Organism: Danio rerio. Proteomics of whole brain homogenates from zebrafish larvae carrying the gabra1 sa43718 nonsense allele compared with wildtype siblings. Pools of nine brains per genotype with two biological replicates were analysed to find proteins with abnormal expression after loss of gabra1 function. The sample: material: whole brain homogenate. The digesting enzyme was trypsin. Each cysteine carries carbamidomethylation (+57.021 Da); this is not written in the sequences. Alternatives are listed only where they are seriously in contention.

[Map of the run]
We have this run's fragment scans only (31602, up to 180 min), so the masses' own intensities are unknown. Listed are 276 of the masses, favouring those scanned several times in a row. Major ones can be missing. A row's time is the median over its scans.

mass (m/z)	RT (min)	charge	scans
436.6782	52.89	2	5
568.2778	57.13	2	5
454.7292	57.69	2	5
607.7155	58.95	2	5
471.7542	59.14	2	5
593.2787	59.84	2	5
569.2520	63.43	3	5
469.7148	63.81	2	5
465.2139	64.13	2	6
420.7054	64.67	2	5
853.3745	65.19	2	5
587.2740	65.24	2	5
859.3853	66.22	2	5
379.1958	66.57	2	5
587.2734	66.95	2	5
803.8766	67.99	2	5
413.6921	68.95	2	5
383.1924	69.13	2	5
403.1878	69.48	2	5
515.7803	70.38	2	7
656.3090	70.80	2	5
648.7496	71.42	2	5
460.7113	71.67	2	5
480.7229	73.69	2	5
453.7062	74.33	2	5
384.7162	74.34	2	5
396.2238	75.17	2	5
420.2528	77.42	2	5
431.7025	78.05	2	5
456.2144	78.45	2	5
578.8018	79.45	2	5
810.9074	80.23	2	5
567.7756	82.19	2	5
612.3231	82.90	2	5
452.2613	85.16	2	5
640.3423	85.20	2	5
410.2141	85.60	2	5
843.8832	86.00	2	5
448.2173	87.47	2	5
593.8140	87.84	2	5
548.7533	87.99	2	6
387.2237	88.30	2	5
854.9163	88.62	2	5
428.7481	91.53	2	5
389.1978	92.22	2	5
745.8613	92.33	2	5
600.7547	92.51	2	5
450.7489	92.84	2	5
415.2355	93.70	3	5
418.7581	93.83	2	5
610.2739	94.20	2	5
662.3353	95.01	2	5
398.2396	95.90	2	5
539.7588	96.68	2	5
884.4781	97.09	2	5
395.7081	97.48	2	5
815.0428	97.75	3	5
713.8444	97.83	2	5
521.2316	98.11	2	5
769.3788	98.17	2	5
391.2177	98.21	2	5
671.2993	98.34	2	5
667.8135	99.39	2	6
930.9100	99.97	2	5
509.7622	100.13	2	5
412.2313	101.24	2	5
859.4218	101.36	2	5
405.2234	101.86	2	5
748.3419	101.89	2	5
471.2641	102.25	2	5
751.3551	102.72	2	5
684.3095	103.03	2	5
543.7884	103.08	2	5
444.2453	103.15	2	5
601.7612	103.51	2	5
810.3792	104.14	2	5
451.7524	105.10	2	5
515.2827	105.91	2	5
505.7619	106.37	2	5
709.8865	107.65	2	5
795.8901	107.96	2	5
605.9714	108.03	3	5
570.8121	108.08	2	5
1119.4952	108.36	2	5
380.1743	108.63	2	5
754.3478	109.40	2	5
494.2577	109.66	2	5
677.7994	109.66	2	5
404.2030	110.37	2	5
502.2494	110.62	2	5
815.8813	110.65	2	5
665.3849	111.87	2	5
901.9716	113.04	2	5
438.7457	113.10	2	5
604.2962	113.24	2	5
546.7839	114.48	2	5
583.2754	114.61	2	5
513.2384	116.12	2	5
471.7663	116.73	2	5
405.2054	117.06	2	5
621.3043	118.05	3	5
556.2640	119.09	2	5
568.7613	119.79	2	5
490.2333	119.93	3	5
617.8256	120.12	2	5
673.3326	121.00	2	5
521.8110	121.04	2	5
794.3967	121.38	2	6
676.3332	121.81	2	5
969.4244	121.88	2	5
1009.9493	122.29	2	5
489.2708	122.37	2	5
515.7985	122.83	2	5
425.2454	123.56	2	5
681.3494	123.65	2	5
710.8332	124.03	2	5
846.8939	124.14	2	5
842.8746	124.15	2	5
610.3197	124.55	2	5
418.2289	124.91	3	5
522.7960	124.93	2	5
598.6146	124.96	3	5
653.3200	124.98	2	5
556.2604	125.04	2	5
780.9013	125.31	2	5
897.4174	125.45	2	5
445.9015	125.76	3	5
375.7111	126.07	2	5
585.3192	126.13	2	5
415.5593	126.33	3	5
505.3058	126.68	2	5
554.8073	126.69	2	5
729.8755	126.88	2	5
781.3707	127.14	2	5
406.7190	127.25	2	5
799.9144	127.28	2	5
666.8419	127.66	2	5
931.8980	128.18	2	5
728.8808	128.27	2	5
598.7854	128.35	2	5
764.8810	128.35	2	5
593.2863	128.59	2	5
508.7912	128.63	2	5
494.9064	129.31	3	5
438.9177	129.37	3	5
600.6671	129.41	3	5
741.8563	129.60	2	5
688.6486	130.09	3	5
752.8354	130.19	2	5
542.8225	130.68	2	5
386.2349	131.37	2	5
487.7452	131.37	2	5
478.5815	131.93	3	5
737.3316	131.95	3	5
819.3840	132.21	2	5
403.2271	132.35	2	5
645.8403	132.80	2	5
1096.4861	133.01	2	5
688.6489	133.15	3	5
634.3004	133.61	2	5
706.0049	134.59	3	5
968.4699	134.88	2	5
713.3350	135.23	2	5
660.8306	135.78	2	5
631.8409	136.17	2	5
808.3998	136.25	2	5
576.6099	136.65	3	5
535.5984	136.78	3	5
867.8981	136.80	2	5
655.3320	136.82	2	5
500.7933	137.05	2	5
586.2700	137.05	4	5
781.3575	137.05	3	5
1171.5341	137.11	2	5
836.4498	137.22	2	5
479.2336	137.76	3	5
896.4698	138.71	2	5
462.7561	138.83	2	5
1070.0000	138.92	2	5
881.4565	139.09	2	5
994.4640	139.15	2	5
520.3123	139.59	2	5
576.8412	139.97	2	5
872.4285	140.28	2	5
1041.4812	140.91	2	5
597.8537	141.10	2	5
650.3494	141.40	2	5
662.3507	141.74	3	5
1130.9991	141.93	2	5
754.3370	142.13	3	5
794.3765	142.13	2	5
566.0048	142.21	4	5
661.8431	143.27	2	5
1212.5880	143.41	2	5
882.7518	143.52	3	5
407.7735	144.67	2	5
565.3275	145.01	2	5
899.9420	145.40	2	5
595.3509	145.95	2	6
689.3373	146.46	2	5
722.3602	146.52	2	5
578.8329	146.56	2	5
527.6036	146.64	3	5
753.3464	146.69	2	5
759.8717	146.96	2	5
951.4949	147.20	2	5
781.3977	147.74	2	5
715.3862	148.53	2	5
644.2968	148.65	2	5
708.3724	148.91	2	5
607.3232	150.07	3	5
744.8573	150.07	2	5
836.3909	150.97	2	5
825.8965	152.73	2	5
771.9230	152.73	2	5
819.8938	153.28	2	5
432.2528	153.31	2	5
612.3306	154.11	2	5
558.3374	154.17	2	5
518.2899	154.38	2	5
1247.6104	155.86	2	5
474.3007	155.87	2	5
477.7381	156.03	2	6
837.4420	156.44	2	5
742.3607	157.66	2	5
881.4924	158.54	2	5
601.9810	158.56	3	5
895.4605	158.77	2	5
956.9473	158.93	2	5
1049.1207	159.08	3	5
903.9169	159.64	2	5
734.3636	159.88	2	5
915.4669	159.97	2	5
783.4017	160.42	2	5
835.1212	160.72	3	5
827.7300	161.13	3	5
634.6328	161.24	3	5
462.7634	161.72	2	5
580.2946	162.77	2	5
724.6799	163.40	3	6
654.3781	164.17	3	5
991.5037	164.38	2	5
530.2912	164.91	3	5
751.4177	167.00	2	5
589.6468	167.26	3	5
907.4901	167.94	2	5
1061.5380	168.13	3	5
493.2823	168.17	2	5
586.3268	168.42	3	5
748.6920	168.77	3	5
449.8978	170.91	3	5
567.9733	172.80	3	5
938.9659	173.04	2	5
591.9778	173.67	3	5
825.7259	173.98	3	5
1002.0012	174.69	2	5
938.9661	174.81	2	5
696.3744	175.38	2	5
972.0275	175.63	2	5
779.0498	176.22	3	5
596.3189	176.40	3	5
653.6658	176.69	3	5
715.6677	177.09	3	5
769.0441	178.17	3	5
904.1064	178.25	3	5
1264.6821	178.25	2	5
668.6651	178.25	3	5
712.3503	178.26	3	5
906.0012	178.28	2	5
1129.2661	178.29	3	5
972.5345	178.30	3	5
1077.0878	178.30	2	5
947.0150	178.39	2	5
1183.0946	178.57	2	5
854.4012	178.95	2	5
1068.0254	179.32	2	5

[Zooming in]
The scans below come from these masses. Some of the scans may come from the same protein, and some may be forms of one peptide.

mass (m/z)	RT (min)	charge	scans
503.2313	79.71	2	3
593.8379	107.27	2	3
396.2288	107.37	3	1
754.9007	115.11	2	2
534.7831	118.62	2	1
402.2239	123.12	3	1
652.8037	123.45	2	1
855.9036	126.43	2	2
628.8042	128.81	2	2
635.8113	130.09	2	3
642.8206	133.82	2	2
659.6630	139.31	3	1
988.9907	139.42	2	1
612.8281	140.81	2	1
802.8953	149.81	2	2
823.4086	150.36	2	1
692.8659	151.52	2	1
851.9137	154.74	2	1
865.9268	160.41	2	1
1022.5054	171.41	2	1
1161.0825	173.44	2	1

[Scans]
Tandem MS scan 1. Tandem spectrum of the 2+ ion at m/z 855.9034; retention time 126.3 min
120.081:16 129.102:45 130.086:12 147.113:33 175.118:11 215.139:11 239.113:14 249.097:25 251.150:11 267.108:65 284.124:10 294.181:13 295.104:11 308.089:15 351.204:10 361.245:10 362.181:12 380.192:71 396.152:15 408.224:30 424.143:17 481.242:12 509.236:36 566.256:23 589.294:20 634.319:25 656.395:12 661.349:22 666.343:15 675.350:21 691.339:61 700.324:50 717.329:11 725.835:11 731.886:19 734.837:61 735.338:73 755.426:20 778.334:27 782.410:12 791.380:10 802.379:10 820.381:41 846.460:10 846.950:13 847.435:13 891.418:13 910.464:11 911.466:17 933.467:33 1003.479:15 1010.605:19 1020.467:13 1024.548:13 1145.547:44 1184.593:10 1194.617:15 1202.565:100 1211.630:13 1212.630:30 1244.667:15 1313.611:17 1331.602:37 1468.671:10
Rank 1: IEHEGPDIEGPEGGFK - almost certain, 99%
From: AHNAK nucleoprotein (ahnak, F1QZ50)
Fragment annotation: 120.08 [imm F], 129.10 [y1-H2O], 130.09 [y1-NH3], 147.11 [y1], 215.14 [a2], 239.11 [internal-EH-CO], 249.10 [internal-EH-H2O], 267.11 [internal-EH], 284.12 [internal-EGP], 294.18 [y2], 351.20 [y3], 362.18 [b3-H2O], 380.19 [b3], 396.15 [internal-EHE], 408.22 [y4], 481.24 [a4], 509.24 [b4], 566.26 [b5], 634.32 [y6], 691.34 [y7], 725.84 [y14-H2O++], 734.84 [y14++], 735.34 [y14++ M+1], 778.33 [b7], 802.38 [y8-H2O], 820.38 [y8], 891.42 [b8], 933.47 [y9], 1020.47 [b9], 1145.55 [y11], 1202.57 [y12], 1331.60 [y13], 1468.67 [y14]
Likely co-fragmented peptide: AELRDDPIISTHLTK (2+), giving 361.25 [y3], 700.32 [b6], 910.46 [b8], 1211.63 [b11]

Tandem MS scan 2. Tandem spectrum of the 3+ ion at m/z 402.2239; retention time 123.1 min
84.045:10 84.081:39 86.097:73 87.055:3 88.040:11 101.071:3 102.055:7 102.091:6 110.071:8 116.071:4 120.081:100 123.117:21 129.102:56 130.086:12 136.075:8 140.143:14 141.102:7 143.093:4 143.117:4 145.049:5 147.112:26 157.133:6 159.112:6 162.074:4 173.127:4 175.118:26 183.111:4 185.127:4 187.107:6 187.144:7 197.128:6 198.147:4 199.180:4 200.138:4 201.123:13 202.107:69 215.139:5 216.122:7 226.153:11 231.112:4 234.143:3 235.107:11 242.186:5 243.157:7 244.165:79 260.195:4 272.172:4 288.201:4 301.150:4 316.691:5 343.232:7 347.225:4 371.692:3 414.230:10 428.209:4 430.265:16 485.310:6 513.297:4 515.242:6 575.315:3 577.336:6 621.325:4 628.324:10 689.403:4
Rank 1: LKGDVDFSVPK - almost certain, 99%
From: AHNAK nucleoprotein (ahnak, F1QZ50)
Fragment annotation: 84.08 [imm K-NH3], 86.10 [imm L/I], 88.04 [imm D], 120.08 [imm F], 129.10 [y1-H2O], 130.09 [y1-NH3], 141.10 [b3-H2O++], 147.11 [y1], 159.11 [internal-SV-CO], 187.11 [internal-SV], 197.13 [internal-VP], 226.15 [y2-H2O], 235.11 [internal-FS], 242.19 [b2], 244.17 [y2], 301.15 [internal-KGD], 343.23 [y3], 414.23 [b4], 430.27 [y4], 485.31 [a5], 513.30 [b5], 577.34 [y5], 628.32 [b6]

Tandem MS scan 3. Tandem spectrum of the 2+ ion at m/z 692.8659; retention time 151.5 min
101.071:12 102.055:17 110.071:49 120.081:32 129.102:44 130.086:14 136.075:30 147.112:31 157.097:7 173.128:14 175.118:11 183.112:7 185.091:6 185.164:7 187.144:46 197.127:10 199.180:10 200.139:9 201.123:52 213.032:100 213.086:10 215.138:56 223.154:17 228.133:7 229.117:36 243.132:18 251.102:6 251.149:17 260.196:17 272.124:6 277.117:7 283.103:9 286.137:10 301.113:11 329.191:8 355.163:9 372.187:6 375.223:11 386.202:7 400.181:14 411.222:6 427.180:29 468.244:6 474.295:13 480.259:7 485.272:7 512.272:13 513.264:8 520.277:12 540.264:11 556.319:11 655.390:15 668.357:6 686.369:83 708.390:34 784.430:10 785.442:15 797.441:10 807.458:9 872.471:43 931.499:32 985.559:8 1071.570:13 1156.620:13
Rank 1: VEGNISVPDVDLK - highly likely, 90%
From: AHNAK nucleoprotein (ahnak, F1QZ50)
Fragment annotation: 102.06 [imm E], 129.10 [y1-H2O], 130.09 [y1-NH3], 147.11 [y1], 201.12 [a2], 229.12 [b2], 260.20 [y2], 283.10 [internal-EGN-H2O], 286.14 [b3], 301.11 [internal-EGN], 372.19 [a4], 375.22 [y3], 400.18 [b4], 411.22 [internal-VPDV], 427.18 [internal-PDVD], 474.30 [y4], 485.27 [a5], 513.26 [b5], 540.26 [internal-PDVDL], 668.36 [y6-H2O], 686.37 [y6], 785.44 [y7], 872.47 [y8], 985.56 [y9], 1156.62 [y11]

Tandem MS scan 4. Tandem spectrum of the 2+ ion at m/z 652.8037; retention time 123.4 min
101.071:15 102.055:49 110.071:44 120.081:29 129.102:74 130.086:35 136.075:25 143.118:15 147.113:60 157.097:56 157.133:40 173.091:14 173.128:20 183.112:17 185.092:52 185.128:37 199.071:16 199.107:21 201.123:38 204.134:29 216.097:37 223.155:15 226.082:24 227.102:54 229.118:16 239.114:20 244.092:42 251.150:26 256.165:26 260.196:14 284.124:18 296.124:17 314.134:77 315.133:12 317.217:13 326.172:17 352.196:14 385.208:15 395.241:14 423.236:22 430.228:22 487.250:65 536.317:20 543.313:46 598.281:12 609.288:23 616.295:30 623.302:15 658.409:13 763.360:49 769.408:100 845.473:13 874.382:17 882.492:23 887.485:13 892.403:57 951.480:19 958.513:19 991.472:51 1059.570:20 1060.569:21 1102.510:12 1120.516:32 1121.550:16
Rank 1: SPEVEFEGPEGK - almost certain, 99%
From: AHNAK nucleoprotein (ahnak, F1QZ50)
Fragment annotation: 102.06 [imm E], 120.08 [imm F], 129.10 [y1-H2O], 130.09 [y1-NH3], 147.11 [y1], 157.10 [a2], 185.09 [b2], 204.13 [y2], 284.12 [internal-EGP], 296.12 [b3-H2O], 314.13 [b3], 326.17 [internal-PEV], 430.23 [y4], 487.25 [y5], 598.28 [y6-H2O], 609.29 [y11++], 616.30 [y6], 763.36 [y7], 892.40 [y8], 991.47 [y9], 1102.51 [y10-H2O], 1120.52 [y10]
Likely co-fragmented peptide: IATHLPEPEGLK (2+), giving 185.13 [b2], 260.20 [y2], 317.22 [y3], 423.24 [b4], 536.32 [b5], 543.31 [y5], 769.41 [y7], 882.49 [y8]

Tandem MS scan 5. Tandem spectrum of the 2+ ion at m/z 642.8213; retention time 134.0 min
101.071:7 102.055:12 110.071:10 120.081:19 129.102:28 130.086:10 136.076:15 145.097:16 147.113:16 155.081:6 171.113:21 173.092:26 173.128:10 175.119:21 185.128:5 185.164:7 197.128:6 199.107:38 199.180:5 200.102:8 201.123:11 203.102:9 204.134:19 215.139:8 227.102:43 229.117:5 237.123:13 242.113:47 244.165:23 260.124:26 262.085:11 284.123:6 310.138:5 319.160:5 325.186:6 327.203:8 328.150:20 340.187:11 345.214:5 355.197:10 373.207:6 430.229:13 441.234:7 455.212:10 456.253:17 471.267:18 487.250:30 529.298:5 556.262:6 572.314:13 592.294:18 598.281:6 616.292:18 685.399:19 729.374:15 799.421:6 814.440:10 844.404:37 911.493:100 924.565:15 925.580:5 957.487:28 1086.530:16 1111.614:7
Rank 1: TPELDIEGPEGK - almost certain, 99%
From: AHNAK nucleoprotein (ahnak, F1QZ50)
Fragment annotation: 102.06 [imm E], 129.10 [y1-H2O], 130.09 [y1-NH3], 147.11 [y1], 171.11 [a2], 199.11 [b2], 204.13 [y2], 284.12 [internal-EGP], 310.14 [b3-H2O], 328.15 [b3], 340.19 [internal-PEL], 430.23 [y4], 441.23 [b4], 455.21 [internal-PELD], 487.25 [y5], 556.26 [b5], 592.29 [y11++], 598.28 [y6-H2O], 616.29 [y6], 729.37 [y7], 844.40 [y8], 957.49 [y9], 1086.53 [y10]
Likely co-fragmented peptide: TASLPELTPAQR (2+), giving 173.09 [b2], 175.12 [y1], 260.12 [b3], 373.21 [b4], 471.27 [y4], 572.31 [y5], 685.40 [y6], 814.44 [y7], 911.49 [y8], 1111.61 [y10]

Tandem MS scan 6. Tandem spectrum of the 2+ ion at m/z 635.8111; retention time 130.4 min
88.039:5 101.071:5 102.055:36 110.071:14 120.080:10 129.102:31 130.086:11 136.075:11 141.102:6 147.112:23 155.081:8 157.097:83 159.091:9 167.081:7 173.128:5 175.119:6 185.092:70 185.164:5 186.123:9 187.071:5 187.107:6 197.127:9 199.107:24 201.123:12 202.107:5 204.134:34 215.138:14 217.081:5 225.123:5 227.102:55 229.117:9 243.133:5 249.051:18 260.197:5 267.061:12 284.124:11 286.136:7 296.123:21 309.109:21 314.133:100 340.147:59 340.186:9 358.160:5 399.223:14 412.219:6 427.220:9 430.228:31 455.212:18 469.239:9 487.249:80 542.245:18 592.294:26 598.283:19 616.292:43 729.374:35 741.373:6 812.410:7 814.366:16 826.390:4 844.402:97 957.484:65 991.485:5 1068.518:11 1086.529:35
Rank 1: SPEIDIEGPEGK - almost certain, 99%
From: AHNAK nucleoprotein (ahnak, F1QZ50)
Fragment annotation: 88.04 [imm D], 102.06 [imm E], 129.10 [y1-H2O], 130.09 [y1-NH3], 147.11 [y1], 155.08 [internal-GP], 157.10 [a2], 167.08 [b2-H2O], 185.09 [b2], 186.12 [y2-H2O], 187.07 [internal-EG], 187.11 [y2-NH3], 199.11 [internal-PE-CO], 201.12 [internal-ID-CO], 204.13 [y2], 215.14 [internal-EI-CO], 225.12 [internal-EI-H2O], 227.10 [internal-PE], 229.12 [internal-ID], 243.13 [internal-EI], 284.12 [internal-EGP], 286.14 [a3], 296.12 [b3-H2O], 314.13 [b3], 340.15 [internal-EID-H2O], 340.19 [internal-PEI], 358.16 [internal-EID], 399.22 [a4], 412.22 [y4-H2O], 427.22 [b4], 430.23 [y4], 455.21 [internal-PEID], 469.24 [y5-H2O], 487.25 [y5], 542.25 [b5], 592.29 [y11++], 598.28 [y6-H2O], 616.29 [y6], 729.37 [y7], 826.39 [y8-H2O], 844.40 [y8], 957.48 [y9], 1068.52 [y10-H2O], 1086.53 [y10]

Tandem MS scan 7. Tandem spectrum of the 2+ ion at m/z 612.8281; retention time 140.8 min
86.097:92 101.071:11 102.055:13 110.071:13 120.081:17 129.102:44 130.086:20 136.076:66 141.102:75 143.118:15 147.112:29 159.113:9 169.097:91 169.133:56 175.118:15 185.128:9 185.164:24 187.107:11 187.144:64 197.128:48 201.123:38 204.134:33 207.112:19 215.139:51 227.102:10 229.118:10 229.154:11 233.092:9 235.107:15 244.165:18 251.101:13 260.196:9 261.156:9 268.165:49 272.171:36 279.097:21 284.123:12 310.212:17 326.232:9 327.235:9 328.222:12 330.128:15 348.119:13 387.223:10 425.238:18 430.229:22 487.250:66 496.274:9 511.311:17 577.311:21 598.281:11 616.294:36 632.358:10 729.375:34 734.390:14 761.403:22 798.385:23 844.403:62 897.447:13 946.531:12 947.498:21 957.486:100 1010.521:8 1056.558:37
Rank 1: APVLDIEGPEGK - almost certain, 99%
From: AHNAK nucleoprotein (ahnak, F1QZ50)
Fragment annotation: 86.10 [imm L/I], 102.06 [imm E], 129.10 [y1-H2O], 130.09 [y1-NH3], 141.10 [a2], 147.11 [y1], 169.10 [b2], 169.13 [internal-PV-CO], 187.11 [y2-NH3], 197.13 [internal-PV], 201.12 [internal-LD-CO], 204.13 [y2], 227.10 [internal-PE], 229.12 [internal-LD], 268.17 [b3], 284.12 [internal-EGP], 310.21 [internal-PVL], 425.24 [internal-PVLD], 430.23 [y4], 487.25 [y5], 496.27 [b5], 577.31 [y11++], 598.28 [y6-H2O], 616.29 [y6], 729.38 [y7], 844.40 [y8], 957.49 [y9], 1056.56 [y10]

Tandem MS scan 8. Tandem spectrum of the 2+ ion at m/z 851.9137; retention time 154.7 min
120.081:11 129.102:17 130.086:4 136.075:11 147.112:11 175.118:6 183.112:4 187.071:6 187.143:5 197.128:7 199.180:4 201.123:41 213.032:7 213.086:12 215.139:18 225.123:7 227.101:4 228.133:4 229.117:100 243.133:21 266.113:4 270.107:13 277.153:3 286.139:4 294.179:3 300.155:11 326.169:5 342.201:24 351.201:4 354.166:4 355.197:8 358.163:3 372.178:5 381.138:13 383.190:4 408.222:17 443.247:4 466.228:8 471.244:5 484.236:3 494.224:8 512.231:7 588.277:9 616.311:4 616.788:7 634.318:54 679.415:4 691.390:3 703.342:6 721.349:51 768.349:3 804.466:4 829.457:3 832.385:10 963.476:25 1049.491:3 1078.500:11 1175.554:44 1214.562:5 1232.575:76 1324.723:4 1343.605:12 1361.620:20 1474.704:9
Rank 1: VELEGPDIESPEGGFK - almost certain, 99%
From: AHNAK nucleoprotein (ahnak, F1QZ50)
Fragment annotation: 120.08 [imm F], 129.10 [y1-H2O], 130.09 [y1-NH3], 147.11 [y1], 187.07 [internal-EG], 201.12 [a2], 213.09 [internal-PD], 215.14 [internal-EL-CO], 225.12 [internal-EL-H2O], 227.10 [internal-PE], 229.12 [b2], 243.13 [internal-EL], 270.11 [internal-GPD], 277.15 [y2-NH3], 294.18 [y2], 300.16 [internal-LEG], 326.17 [internal-PDI], 342.20 [b3], 351.20 [y3], 354.17 [internal-ELE-H2O], 372.18 [internal-ELE], 383.19 [internal-GPDI], 408.22 [y4], 443.25 [a4], 471.24 [b4], 588.28 [y11++], 616.31 [y6-H2O], 616.79 [y12++], 634.32 [y6], 703.34 [y7-H2O], 721.35 [y7], 832.39 [y8-H2O], 963.48 [y9], 1078.50 [y10], 1175.55 [y11], 1214.56 [y12-H2O], 1232.58 [y12], 1343.61 [y13-H2O], 1361.62 [y13], 1474.70 [y14]

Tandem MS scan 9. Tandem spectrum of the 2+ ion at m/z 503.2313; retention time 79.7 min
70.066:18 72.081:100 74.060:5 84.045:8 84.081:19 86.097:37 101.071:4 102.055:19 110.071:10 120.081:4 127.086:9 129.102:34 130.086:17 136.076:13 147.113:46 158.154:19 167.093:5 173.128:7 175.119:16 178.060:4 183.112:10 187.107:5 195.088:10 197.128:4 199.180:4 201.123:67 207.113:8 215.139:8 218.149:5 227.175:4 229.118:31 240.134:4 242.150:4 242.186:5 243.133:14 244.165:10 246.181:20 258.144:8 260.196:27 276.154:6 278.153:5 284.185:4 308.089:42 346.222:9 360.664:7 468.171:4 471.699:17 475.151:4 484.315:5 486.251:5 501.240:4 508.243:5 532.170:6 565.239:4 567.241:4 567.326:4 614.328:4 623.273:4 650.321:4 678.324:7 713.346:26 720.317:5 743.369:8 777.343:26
Rank 1: VEGPDM(+15.99)DVK - almost certain, 99%
From: AHNAK nucleoprotein (ahnak, F1QZ50)
Fragment annotation: 70.07 [imm P], 72.08 [imm V], 84.05 [imm E-H2O], 84.08 [imm K-NH3], 102.06 [imm E], 129.10 [y1-H2O], 130.09 [y1-NH3], 147.11 [y1], 201.12 [a2], 229.12 [b2], 246.18 [y2], 258.14 [a3], 360.66 [y6++], 475.15 [internal-PDM(+15.99)D], 508.24 [y4], 623.27 [y5], 713.35 [y7-CH4SO], 720.32 [y6], 777.34 [y7]

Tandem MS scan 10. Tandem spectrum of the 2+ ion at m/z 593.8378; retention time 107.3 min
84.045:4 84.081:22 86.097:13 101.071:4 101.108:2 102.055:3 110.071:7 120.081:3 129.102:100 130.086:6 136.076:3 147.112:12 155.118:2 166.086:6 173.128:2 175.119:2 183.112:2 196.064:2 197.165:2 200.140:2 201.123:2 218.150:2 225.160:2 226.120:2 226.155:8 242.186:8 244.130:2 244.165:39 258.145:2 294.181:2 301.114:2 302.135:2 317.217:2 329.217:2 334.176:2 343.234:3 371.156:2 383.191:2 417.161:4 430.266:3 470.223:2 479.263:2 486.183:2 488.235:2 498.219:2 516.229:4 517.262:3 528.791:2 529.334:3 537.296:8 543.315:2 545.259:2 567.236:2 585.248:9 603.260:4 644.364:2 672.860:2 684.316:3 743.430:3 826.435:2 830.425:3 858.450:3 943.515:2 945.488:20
Rank 1: LKSDVDVSVPK - almost certain, 99%
From: AHNAK nucleoprotein (ahnak, F1QZ50)
Fragment annotation: 84.08 [imm K-NH3], 86.10 [imm L/I], 101.11 [imm K], 129.10 [y1-H2O], 130.09 [y1-NH3], 147.11 [y1], 225.16 [b2-NH3], 226.16 [y2-H2O], 242.19 [b2], 244.17 [y2], 302.14 [internal-SDV], 329.22 [b3], 343.23 [y3], 417.16 [internal-SDVD], 430.27 [y4], 529.33 [y5], 537.30 [y10++], 543.32 [b5], 644.36 [y6], 743.43 [y7], 826.44 [b8-H2O], 858.45 [y8], 943.52 [b9], 945.49 [y9]

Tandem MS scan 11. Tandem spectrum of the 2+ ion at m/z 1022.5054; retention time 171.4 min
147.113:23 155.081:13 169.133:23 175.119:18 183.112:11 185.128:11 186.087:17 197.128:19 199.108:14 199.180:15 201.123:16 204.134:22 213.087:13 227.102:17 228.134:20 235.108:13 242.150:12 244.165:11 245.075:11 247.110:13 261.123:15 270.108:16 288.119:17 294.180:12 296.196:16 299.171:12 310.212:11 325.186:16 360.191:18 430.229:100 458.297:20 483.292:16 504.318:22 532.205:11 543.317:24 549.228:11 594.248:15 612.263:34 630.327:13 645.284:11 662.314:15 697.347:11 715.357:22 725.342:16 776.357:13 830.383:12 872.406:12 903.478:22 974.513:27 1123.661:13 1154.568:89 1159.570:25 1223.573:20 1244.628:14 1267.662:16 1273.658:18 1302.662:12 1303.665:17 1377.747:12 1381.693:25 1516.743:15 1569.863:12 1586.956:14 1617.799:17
Rank 1: ATDFNINLPNIDGDIPEGK at M+1 - almost certain, 99%
From: AHNAK nucleoprotein (ahnak, F1QZ50)
Fragment annotation: 147.11 [y1], 155.08 [b2-H2O], 204.13 [y2], 270.11 [b3-H2O], 288.12 [b3], 325.19 [internal-NLP], 430.23 [y4], 532.21 [b5-NH3], 543.32 [y5], 549.23 [b5], 612.26 [internal-PNIDGD], 645.28 [b6-NH3], 662.31 [b6], 697.35 [y7-H2O], 715.36 [y7], 776.36 [b7], 830.38 [y8], 872.41 [b8-NH3], 1154.57 [y11], 1267.66 [y12], 1381.69 [y13]

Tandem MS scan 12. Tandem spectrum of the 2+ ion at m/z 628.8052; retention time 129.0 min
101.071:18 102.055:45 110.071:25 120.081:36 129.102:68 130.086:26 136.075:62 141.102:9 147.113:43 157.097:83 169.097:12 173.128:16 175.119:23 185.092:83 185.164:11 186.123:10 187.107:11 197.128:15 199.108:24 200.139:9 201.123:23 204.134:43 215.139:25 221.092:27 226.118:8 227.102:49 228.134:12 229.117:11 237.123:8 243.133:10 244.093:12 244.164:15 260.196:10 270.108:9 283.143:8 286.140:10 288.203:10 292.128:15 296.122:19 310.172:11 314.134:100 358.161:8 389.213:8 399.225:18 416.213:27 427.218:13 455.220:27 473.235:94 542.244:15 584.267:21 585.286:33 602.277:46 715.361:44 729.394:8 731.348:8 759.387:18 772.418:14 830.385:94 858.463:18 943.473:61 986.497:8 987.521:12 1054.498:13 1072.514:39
Rank 1: SPEIDIEGPDGK - almost certain, 99%
From: AHNAK nucleoprotein (ahnak, F1QZ50)
Fragment annotation: 102.06 [imm E], 129.10 [y1-H2O], 130.09 [y1-NH3], 147.11 [y1], 157.10 [a2], 185.09 [b2], 186.12 [y2-H2O], 187.11 [y2-NH3], 199.11 [internal-PE-CO], 201.12 [internal-ID-CO], 204.13 [y2], 215.14 [internal-EI-CO], 227.10 [internal-PE], 229.12 [internal-ID], 243.13 [internal-EI], 270.11 [internal-GPD], 286.14 [a3], 296.12 [b3-H2O], 314.13 [b3], 358.16 [internal-EID], 399.23 [a4], 416.21 [y4], 427.22 [b4], 455.22 [y5-H2O], 473.24 [y5], 542.24 [b5], 584.27 [y6-H2O], 585.29 [y11++], 602.28 [y6], 715.36 [y7], 830.39 [y8], 943.47 [y9], 1054.50 [y10-H2O], 1072.51 [y10]

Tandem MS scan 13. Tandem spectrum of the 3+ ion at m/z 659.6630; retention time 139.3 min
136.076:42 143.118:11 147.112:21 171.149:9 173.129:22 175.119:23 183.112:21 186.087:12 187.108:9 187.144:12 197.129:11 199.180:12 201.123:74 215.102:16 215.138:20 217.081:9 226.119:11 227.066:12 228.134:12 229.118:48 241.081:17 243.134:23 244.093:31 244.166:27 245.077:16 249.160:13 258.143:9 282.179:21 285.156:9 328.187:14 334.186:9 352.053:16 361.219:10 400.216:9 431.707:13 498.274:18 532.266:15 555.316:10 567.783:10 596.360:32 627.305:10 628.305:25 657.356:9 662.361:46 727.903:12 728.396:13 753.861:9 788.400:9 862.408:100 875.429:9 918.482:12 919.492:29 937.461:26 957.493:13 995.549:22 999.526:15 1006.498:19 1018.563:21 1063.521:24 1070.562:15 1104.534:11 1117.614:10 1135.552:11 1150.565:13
Rank 1: VELEGSDIAGPEGGFKM(+15.99)PK - highly likely, 90%
From: AHNAK nucleoprotein (ahnak, F1QZ50)
Fragment annotation: 147.11 [y1], 201.12 [a2], 226.12 [internal-AGP], 229.12 [b2], 244.09 [internal-EGG], 244.17 [y2], 532.27 [y10++], 567.78 [y11++], 753.86 [y15++], 999.53 [y10-CH4SO], 1006.50 [y9], 1063.52 [y10], 1070.56 [y11-CH4SO]

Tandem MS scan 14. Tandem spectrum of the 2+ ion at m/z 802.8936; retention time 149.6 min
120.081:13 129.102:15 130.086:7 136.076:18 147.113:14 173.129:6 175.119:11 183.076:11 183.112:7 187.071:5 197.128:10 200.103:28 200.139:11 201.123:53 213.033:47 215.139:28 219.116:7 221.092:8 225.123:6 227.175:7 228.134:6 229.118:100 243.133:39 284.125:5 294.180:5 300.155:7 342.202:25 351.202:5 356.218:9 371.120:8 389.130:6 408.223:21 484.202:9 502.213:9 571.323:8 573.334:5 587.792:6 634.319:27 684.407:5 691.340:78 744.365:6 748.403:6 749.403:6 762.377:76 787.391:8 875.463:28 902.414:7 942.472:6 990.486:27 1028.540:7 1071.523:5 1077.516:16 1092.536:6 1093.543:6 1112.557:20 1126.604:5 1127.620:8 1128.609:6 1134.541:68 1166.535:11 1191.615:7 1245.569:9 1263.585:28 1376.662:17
Relative to scan 13, this peptide measures about 372.19 Da lighter. Recurring here: that scan's b2 and y1. Shifted by that mass: scan 13's y9 to 634.32 (y6 here), y10 to 691.34 (y7 here).
Rank 1: VELEGSDIAGPEGGFK - almost certain, 99%
From: AHNAK nucleoprotein (ahnak, F1QZ50)
Fragment annotation: 120.08 [imm F], 129.10 [y1-H2O], 130.09 [y1-NH3], 147.11 [y1], 187.07 [internal-EG], 201.12 [a2], 215.14 [internal-EL-CO], 225.12 [internal-EL-H2O], 229.12 [b2], 243.13 [internal-EL], 284.13 [internal-GPE], 294.18 [y2], 300.16 [internal-LEG], 342.20 [b3], 351.20 [y3], 389.13 [internal-EGSD], 408.22 [y4], 634.32 [y6], 691.34 [y7], 744.37 [y8-H2O], 762.38 [y8], 875.46 [y9], 990.49 [y10], 1077.52 [y11], 1134.54 [y12], 1245.57 [y13-H2O], 1263.59 [y13], 1376.66 [y14]

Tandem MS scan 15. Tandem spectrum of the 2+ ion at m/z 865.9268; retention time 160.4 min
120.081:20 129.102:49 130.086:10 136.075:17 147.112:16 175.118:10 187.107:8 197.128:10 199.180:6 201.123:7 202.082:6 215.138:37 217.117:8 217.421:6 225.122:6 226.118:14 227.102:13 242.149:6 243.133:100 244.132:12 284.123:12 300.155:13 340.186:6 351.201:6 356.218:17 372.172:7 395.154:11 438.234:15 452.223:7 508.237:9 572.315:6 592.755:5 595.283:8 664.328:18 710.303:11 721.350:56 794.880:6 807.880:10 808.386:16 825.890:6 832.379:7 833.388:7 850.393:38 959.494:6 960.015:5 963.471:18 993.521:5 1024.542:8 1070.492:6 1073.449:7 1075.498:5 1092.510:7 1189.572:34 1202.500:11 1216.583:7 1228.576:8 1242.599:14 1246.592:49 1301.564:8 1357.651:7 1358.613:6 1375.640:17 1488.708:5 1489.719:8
Rank 1: LELEGPEIEGPESGFK - almost certain, 99%
From: AHNAK nucleoprotein (ahnak, F1QZ50)
Fragment annotation: 120.08 [imm F], 129.10 [y1-H2O], 130.09 [y1-NH3], 147.11 [y1], 215.14 [a2], 225.12 [b2-H2O], 227.10 [internal-PE], 243.13 [b2], 284.12 [internal-EGP], 300.16 [internal-LEG], 340.19 [internal-PEI], 351.20 [y3], 356.22 [b3], 372.17 [internal-ELE], 438.23 [y4], 595.28 [y11++], 664.33 [y6], 721.35 [y7], 832.38 [y8-H2O], 833.39 [y8-H2O M+1], 850.39 [y8], 963.47 [y9], 1075.50 [y10-NH3], 1092.51 [y10], 1189.57 [y11], 1228.58 [y12-H2O], 1246.59 [y12], 1358.61 [y13-NH3], 1375.64 [y13], 1488.71 [y14], 1489.72 [y14 M+1]

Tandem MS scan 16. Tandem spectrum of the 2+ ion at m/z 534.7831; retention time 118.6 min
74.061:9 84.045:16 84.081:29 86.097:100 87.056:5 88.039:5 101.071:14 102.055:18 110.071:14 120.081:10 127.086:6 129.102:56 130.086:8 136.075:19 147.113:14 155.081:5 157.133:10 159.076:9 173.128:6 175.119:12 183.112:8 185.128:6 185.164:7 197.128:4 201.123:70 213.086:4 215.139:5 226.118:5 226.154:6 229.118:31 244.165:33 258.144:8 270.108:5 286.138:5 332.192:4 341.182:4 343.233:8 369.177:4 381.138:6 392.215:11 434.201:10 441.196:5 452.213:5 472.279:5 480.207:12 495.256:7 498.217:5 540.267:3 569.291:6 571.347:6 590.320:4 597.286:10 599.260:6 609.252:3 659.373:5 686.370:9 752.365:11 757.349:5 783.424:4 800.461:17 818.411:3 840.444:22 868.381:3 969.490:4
Rank 1: VEGPDVEVPK - almost certain, 99%
From: AHNAK nucleoprotein (ahnak, F1QZ50)
Fragment annotation: 84.05 [imm E-H2O], 84.08 [imm K-NH3], 88.04 [imm D], 102.06 [imm E], 129.10 [y1-H2O], 130.09 [y1-NH3], 147.11 [y1], 201.12 [a2], 226.15 [y2-H2O], 229.12 [b2], 244.17 [y2], 258.14 [a3], 270.11 [internal-GPD], 286.14 [b3], 343.23 [y3], 369.18 [internal-GPDV], 392.22 [y7++], 441.20 [internal-PDVE], 472.28 [y4], 480.21 [b5-H2O], 498.22 [b5], 540.27 [internal-PDVEV], 569.29 [a6], 571.35 [y5], 597.29 [b6], 686.37 [y6], 783.42 [y7], 840.44 [y8], 969.49 [y9]

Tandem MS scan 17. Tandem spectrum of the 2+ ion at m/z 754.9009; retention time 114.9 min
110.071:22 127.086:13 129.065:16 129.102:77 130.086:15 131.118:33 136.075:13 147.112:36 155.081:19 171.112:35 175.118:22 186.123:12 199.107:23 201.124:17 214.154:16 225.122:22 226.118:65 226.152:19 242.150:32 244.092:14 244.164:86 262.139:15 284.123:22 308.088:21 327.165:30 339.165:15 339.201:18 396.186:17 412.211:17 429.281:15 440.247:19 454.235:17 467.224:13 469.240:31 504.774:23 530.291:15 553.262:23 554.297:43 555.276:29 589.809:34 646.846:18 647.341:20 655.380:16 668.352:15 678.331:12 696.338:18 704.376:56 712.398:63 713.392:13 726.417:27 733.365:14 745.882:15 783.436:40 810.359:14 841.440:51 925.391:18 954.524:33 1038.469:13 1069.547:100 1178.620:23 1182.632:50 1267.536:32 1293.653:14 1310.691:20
Rank 1: TPQIDIEGPEGKPK - almost certain, 99%
From: AHNAK nucleoprotein (ahnak, F1QZ50)
Fragment annotation: 127.09 [internal-GP-CO], 129.10 [y1-H2O], 130.09 [y1-NH3], 147.11 [y1], 155.08 [internal-GP], 171.11 [a2], 186.12 [internal-GK], 199.11 [b2], 214.15 [internal-QI-CO], 226.12 [internal-PQ], 226.15 [y2-H2O], 242.15 [internal-QI], 244.16 [y2], 284.12 [internal-EGP], 327.17 [b3], 339.20 [internal-PQI], 429.28 [y4], 440.25 [b4], 555.28 [b5], 646.85 [y12-H2O++], 647.34 [y12-NH3++], 655.38 [y6], 704.38 [y13++], 712.40 [y7], 841.44 [y8], 954.52 [y9], 1069.55 [y10], 1182.63 [y11], 1310.69 [y12]

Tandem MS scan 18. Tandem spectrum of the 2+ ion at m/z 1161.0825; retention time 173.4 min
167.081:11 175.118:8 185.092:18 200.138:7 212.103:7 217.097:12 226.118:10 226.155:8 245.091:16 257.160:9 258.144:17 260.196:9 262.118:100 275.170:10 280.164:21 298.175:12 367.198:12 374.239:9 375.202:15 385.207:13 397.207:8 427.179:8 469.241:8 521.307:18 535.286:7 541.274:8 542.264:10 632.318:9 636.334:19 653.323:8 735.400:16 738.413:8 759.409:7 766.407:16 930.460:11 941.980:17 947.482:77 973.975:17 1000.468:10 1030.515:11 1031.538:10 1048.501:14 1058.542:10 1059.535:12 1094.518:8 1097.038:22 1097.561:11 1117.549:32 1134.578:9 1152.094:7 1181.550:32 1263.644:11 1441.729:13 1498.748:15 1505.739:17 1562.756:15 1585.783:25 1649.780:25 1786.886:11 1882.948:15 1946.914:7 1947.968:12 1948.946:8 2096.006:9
Rank 1: FNIPSISGPNISM(+15.99)PDVDFNLK - almost certain, 99%
From: AHNAK nucleoprotein (ahnak, F1QZ50)
Fragment annotation: 167.08 [internal-PS-H2O], 185.09 [internal-PS], 212.10 [internal-PN], 245.09 [b2-NH3], 258.14 [internal-ISG], 260.20 [y2], 262.12 [b2], 280.16 [internal-IPS-H2O], 298.18 [internal-IPS], 374.24 [y3], 375.20 [b3], 385.21 [internal-PSIS], 427.18 [internal-PDVD], 521.31 [y4], 541.27 [b5-H2O], 542.26 [b5-NH3], 636.33 [y5], 735.40 [y6], 759.41 [b7], 930.46 [y8-NH3], 941.98 [y18-CH4SO++], 947.48 [y8], 973.98 [y18++], 1030.52 [y19++], 1094.52 [y9], 1117.55 [y10-CH4SO], 1181.55 [y10], 1441.73 [y13-CH4SO], 1498.75 [y14-CH4SO], 1505.74 [y13], 1562.76 [y14], 1585.78 [y15-CH4SO], 1649.78 [y15], 1882.95 [y18-CH4SO]

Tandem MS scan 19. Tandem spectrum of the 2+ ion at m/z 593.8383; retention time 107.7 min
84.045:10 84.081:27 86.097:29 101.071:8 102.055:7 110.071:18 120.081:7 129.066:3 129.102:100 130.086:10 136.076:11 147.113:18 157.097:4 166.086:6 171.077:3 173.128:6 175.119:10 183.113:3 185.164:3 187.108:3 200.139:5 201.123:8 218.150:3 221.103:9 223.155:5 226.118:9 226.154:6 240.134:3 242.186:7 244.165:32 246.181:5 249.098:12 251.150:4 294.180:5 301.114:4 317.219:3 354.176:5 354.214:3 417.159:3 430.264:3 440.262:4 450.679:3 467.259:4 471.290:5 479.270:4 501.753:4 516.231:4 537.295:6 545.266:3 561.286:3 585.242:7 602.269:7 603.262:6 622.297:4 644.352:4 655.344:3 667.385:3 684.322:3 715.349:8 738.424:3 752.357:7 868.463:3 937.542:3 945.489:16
Same precursor as scan 10 and at about the same time. Shared peaks include that scan's b2, y1, y2, y4, y6, y9 and y10++.
Rank 1: LKSDVDVSVPK - almost certain, 99%
From: AHNAK nucleoprotein (ahnak, F1QZ50)
Fragment annotation: 84.08 [imm K-NH3], 86.10 [imm L/I], 129.10 [y1-H2O], 130.09 [y1-NH3], 147.11 [y1], 226.15 [y2-H2O], 242.19 [b2], 244.17 [y2], 417.16 [internal-SDVD], 430.26 [y4], 537.30 [y10++], 644.35 [y6], 945.49 [y9]

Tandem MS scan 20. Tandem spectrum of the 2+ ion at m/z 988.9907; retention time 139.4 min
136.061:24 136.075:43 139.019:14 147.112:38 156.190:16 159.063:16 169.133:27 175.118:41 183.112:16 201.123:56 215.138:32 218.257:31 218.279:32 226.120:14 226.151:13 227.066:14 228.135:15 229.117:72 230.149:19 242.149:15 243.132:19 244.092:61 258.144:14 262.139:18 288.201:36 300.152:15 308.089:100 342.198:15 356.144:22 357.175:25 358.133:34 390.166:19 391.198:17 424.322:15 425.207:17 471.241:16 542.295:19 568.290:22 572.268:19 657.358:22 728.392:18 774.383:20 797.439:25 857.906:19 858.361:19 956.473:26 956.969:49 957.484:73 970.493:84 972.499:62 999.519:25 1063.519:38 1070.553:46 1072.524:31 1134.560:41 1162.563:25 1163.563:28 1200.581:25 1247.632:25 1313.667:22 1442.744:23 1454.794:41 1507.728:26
The same neutral mass as scan 13, at another charge and at about the same time. Shared peaks include scan 13's b2, y1 and y10.
Rank 1: VELEGSDIAGPEGGFKM(+15.99)PK - highly likely, 90%
From: AHNAK nucleoprotein (ahnak, F1QZ50)
Fragment annotation: 147.11 [y1], 201.12 [a2], 226.15 [y2-H2O], 229.12 [b2], 342.20 [b3], 391.20 [y3], 471.24 [b4], 999.52 [y10-CH4SO], 1063.52 [y10], 1070.55 [y11-CH4SO], 1134.56 [y11], 1247.63 [y12]

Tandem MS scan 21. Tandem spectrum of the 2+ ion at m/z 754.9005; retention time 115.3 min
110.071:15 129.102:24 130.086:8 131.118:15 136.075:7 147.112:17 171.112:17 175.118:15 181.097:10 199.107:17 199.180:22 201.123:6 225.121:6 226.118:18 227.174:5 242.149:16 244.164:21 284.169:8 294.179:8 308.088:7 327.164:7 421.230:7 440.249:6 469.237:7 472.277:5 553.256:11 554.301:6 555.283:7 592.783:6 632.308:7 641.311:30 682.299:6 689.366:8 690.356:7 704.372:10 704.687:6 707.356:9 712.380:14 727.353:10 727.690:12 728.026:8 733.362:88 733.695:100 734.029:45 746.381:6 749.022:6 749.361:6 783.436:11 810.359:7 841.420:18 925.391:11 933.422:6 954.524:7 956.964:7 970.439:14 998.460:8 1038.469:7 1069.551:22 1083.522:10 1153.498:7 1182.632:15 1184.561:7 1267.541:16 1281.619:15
The same precursor as scan 17 and at about the same time. The peaks in common include scan 17's b4, b5, y1, y2, y9, y10, y11 and y13++.
Rank 1: TPQIDIEGPEGKPK - almost certain, 99%
From: AHNAK nucleoprotein (ahnak, F1QZ50)
Fragment annotation: 129.10 [y1-H2O], 130.09 [y1-NH3], 147.11 [y1], 171.11 [a2], 181.10 [b2-H2O], 199.11 [b2], 244.16 [y2], 327.16 [b3], 440.25 [b4], 555.28 [b5], 704.37 [y13++], 746.38 [precursor-NH3++], 954.52 [y9], 1069.55 [y10], 1182.63 [y11]
Likely co-fragmented peptide: IIPTLEEYQHHK (2+), giving 227.17 [b2], 284.17 [y2], 421.23 [y3], 970.44 [y7], 1083.52 [y8], 1184.56 [y9], 1281.62 [y10]

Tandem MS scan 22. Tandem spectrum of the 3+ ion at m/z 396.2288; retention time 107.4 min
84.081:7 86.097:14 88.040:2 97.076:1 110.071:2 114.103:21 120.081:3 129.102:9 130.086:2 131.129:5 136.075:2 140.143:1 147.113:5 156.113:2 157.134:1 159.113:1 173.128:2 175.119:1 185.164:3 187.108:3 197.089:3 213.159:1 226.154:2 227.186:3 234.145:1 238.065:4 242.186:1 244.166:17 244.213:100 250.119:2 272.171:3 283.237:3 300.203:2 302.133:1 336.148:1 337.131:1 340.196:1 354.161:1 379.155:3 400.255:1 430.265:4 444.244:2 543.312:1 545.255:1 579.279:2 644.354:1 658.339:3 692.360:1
The same neutral mass as scan 19, at another charge and at about the same time. Recurring here: that scan's b2, y1, y2, y4 and y6.
Rank 1: LKSDVDVSVPK - almost certain, 99%
From: AHNAK nucleoprotein (ahnak, F1QZ50)
Fragment annotation: 84.08 [imm K-NH3], 86.10 [imm L/I], 88.04 [imm D], 129.10 [y1-H2O], 130.09 [y1-NH3], 147.11 [y1], 226.15 [y2-H2O], 242.19 [b2], 244.17 [y2], 430.27 [y4], 444.24 [b4], 543.31 [b5], 644.35 [y6], 658.34 [b6]

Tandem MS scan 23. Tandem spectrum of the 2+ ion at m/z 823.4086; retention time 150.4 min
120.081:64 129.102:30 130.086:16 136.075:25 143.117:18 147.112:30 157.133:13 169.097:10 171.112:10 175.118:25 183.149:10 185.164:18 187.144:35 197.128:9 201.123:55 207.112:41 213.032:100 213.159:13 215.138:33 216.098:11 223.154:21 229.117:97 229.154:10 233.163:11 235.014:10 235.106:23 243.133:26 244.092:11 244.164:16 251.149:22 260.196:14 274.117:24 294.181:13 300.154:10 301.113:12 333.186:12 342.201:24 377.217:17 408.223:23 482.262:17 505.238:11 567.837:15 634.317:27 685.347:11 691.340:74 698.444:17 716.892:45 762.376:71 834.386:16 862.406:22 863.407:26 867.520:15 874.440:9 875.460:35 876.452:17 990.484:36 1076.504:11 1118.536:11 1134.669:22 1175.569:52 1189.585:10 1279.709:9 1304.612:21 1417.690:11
Rank 1: VELEGQDIAGPEGGFK - almost certain, 99%
From: AHNAK nucleoprotein (ahnak, F1QZ50)
Fragment annotation: 120.08 [imm F], 129.10 [y1-H2O], 130.09 [y1-NH3], 147.11 [y1], 201.12 [a2], 215.14 [internal-EL-CO], 216.10 [internal-QD-CO], 229.12 [b2], 243.13 [internal-EL], 244.09 [internal-QD], 294.18 [y2], 300.15 [internal-LEG], 301.11 [internal-GQD], 342.20 [b3], 408.22 [y4], 634.32 [y6], 691.34 [y7], 762.38 [y8], 875.46 [y9], 990.48 [y10], 1118.54 [y11], 1175.57 [y12], 1304.61 [y13], 1417.69 [y14]

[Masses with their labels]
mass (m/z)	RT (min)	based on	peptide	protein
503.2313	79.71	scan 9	VEGPDM(+15.99)DVK	ahnak
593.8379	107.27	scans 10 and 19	LKSDVDVSVPK	ahnak
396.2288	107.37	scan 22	LKSDVDVSVPK	ahnak
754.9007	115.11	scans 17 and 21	TPQIDIEGPEGKPK	ahnak
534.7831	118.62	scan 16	VEGPDVEVPK	ahnak
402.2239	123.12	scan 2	LKGDVDFSVPK	ahnak
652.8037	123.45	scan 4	SPEVEFEGPEGK	ahnak
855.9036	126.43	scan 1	IEHEGPDIEGPEGGFK	ahnak
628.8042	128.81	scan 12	SPEIDIEGPDGK	ahnak
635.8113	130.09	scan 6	SPEIDIEGPEGK	ahnak
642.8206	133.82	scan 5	TPELDIEGPEGK	ahnak
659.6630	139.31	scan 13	VELEGSDIAGPEGGFKM(+15.99)PK	ahnak
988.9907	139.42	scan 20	VELEGSDIAGPEGGFKM(+15.99)PK	ahnak
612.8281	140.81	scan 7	APVLDIEGPEGK	ahnak
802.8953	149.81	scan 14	VELEGSDIAGPEGGFK	ahnak
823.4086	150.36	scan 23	VELEGQDIAGPEGGFK	ahnak
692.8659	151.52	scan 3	VEGNISVPDVDLK	ahnak
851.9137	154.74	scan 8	VELEGPDIESPEGGFK	ahnak
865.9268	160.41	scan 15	LELEGPEIEGPESGFK	ahnak
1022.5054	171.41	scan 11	ATDFNINLPNIDGDIPEGK at M+1	ahnak
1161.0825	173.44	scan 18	FNIPSISGPNISM(+15.99)PDVDFNLK	ahnak

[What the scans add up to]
- Scans 1, 2, 3, 4, 5, 6, 7, 8, 9, 10, 11, 12, 13, 14, 15, 16, 17, 18, 19, 20, 21, 22 and 23: 19 peptides of AHNAK nucleoprotein (ahnak, F1QZ50). These scans cover residues 1580-1595, 1752-1763, 1929-1947, 2567-2578, 2977-2992, 3033-3044, 3097-3110, 3189-3198, 3407-3427, 3779-3787, 4027-4037, 4229-4244, 4701-4712, 4872-4882, 4954-4972, 5098-5122 and 5172-5187 of its 6417 residues.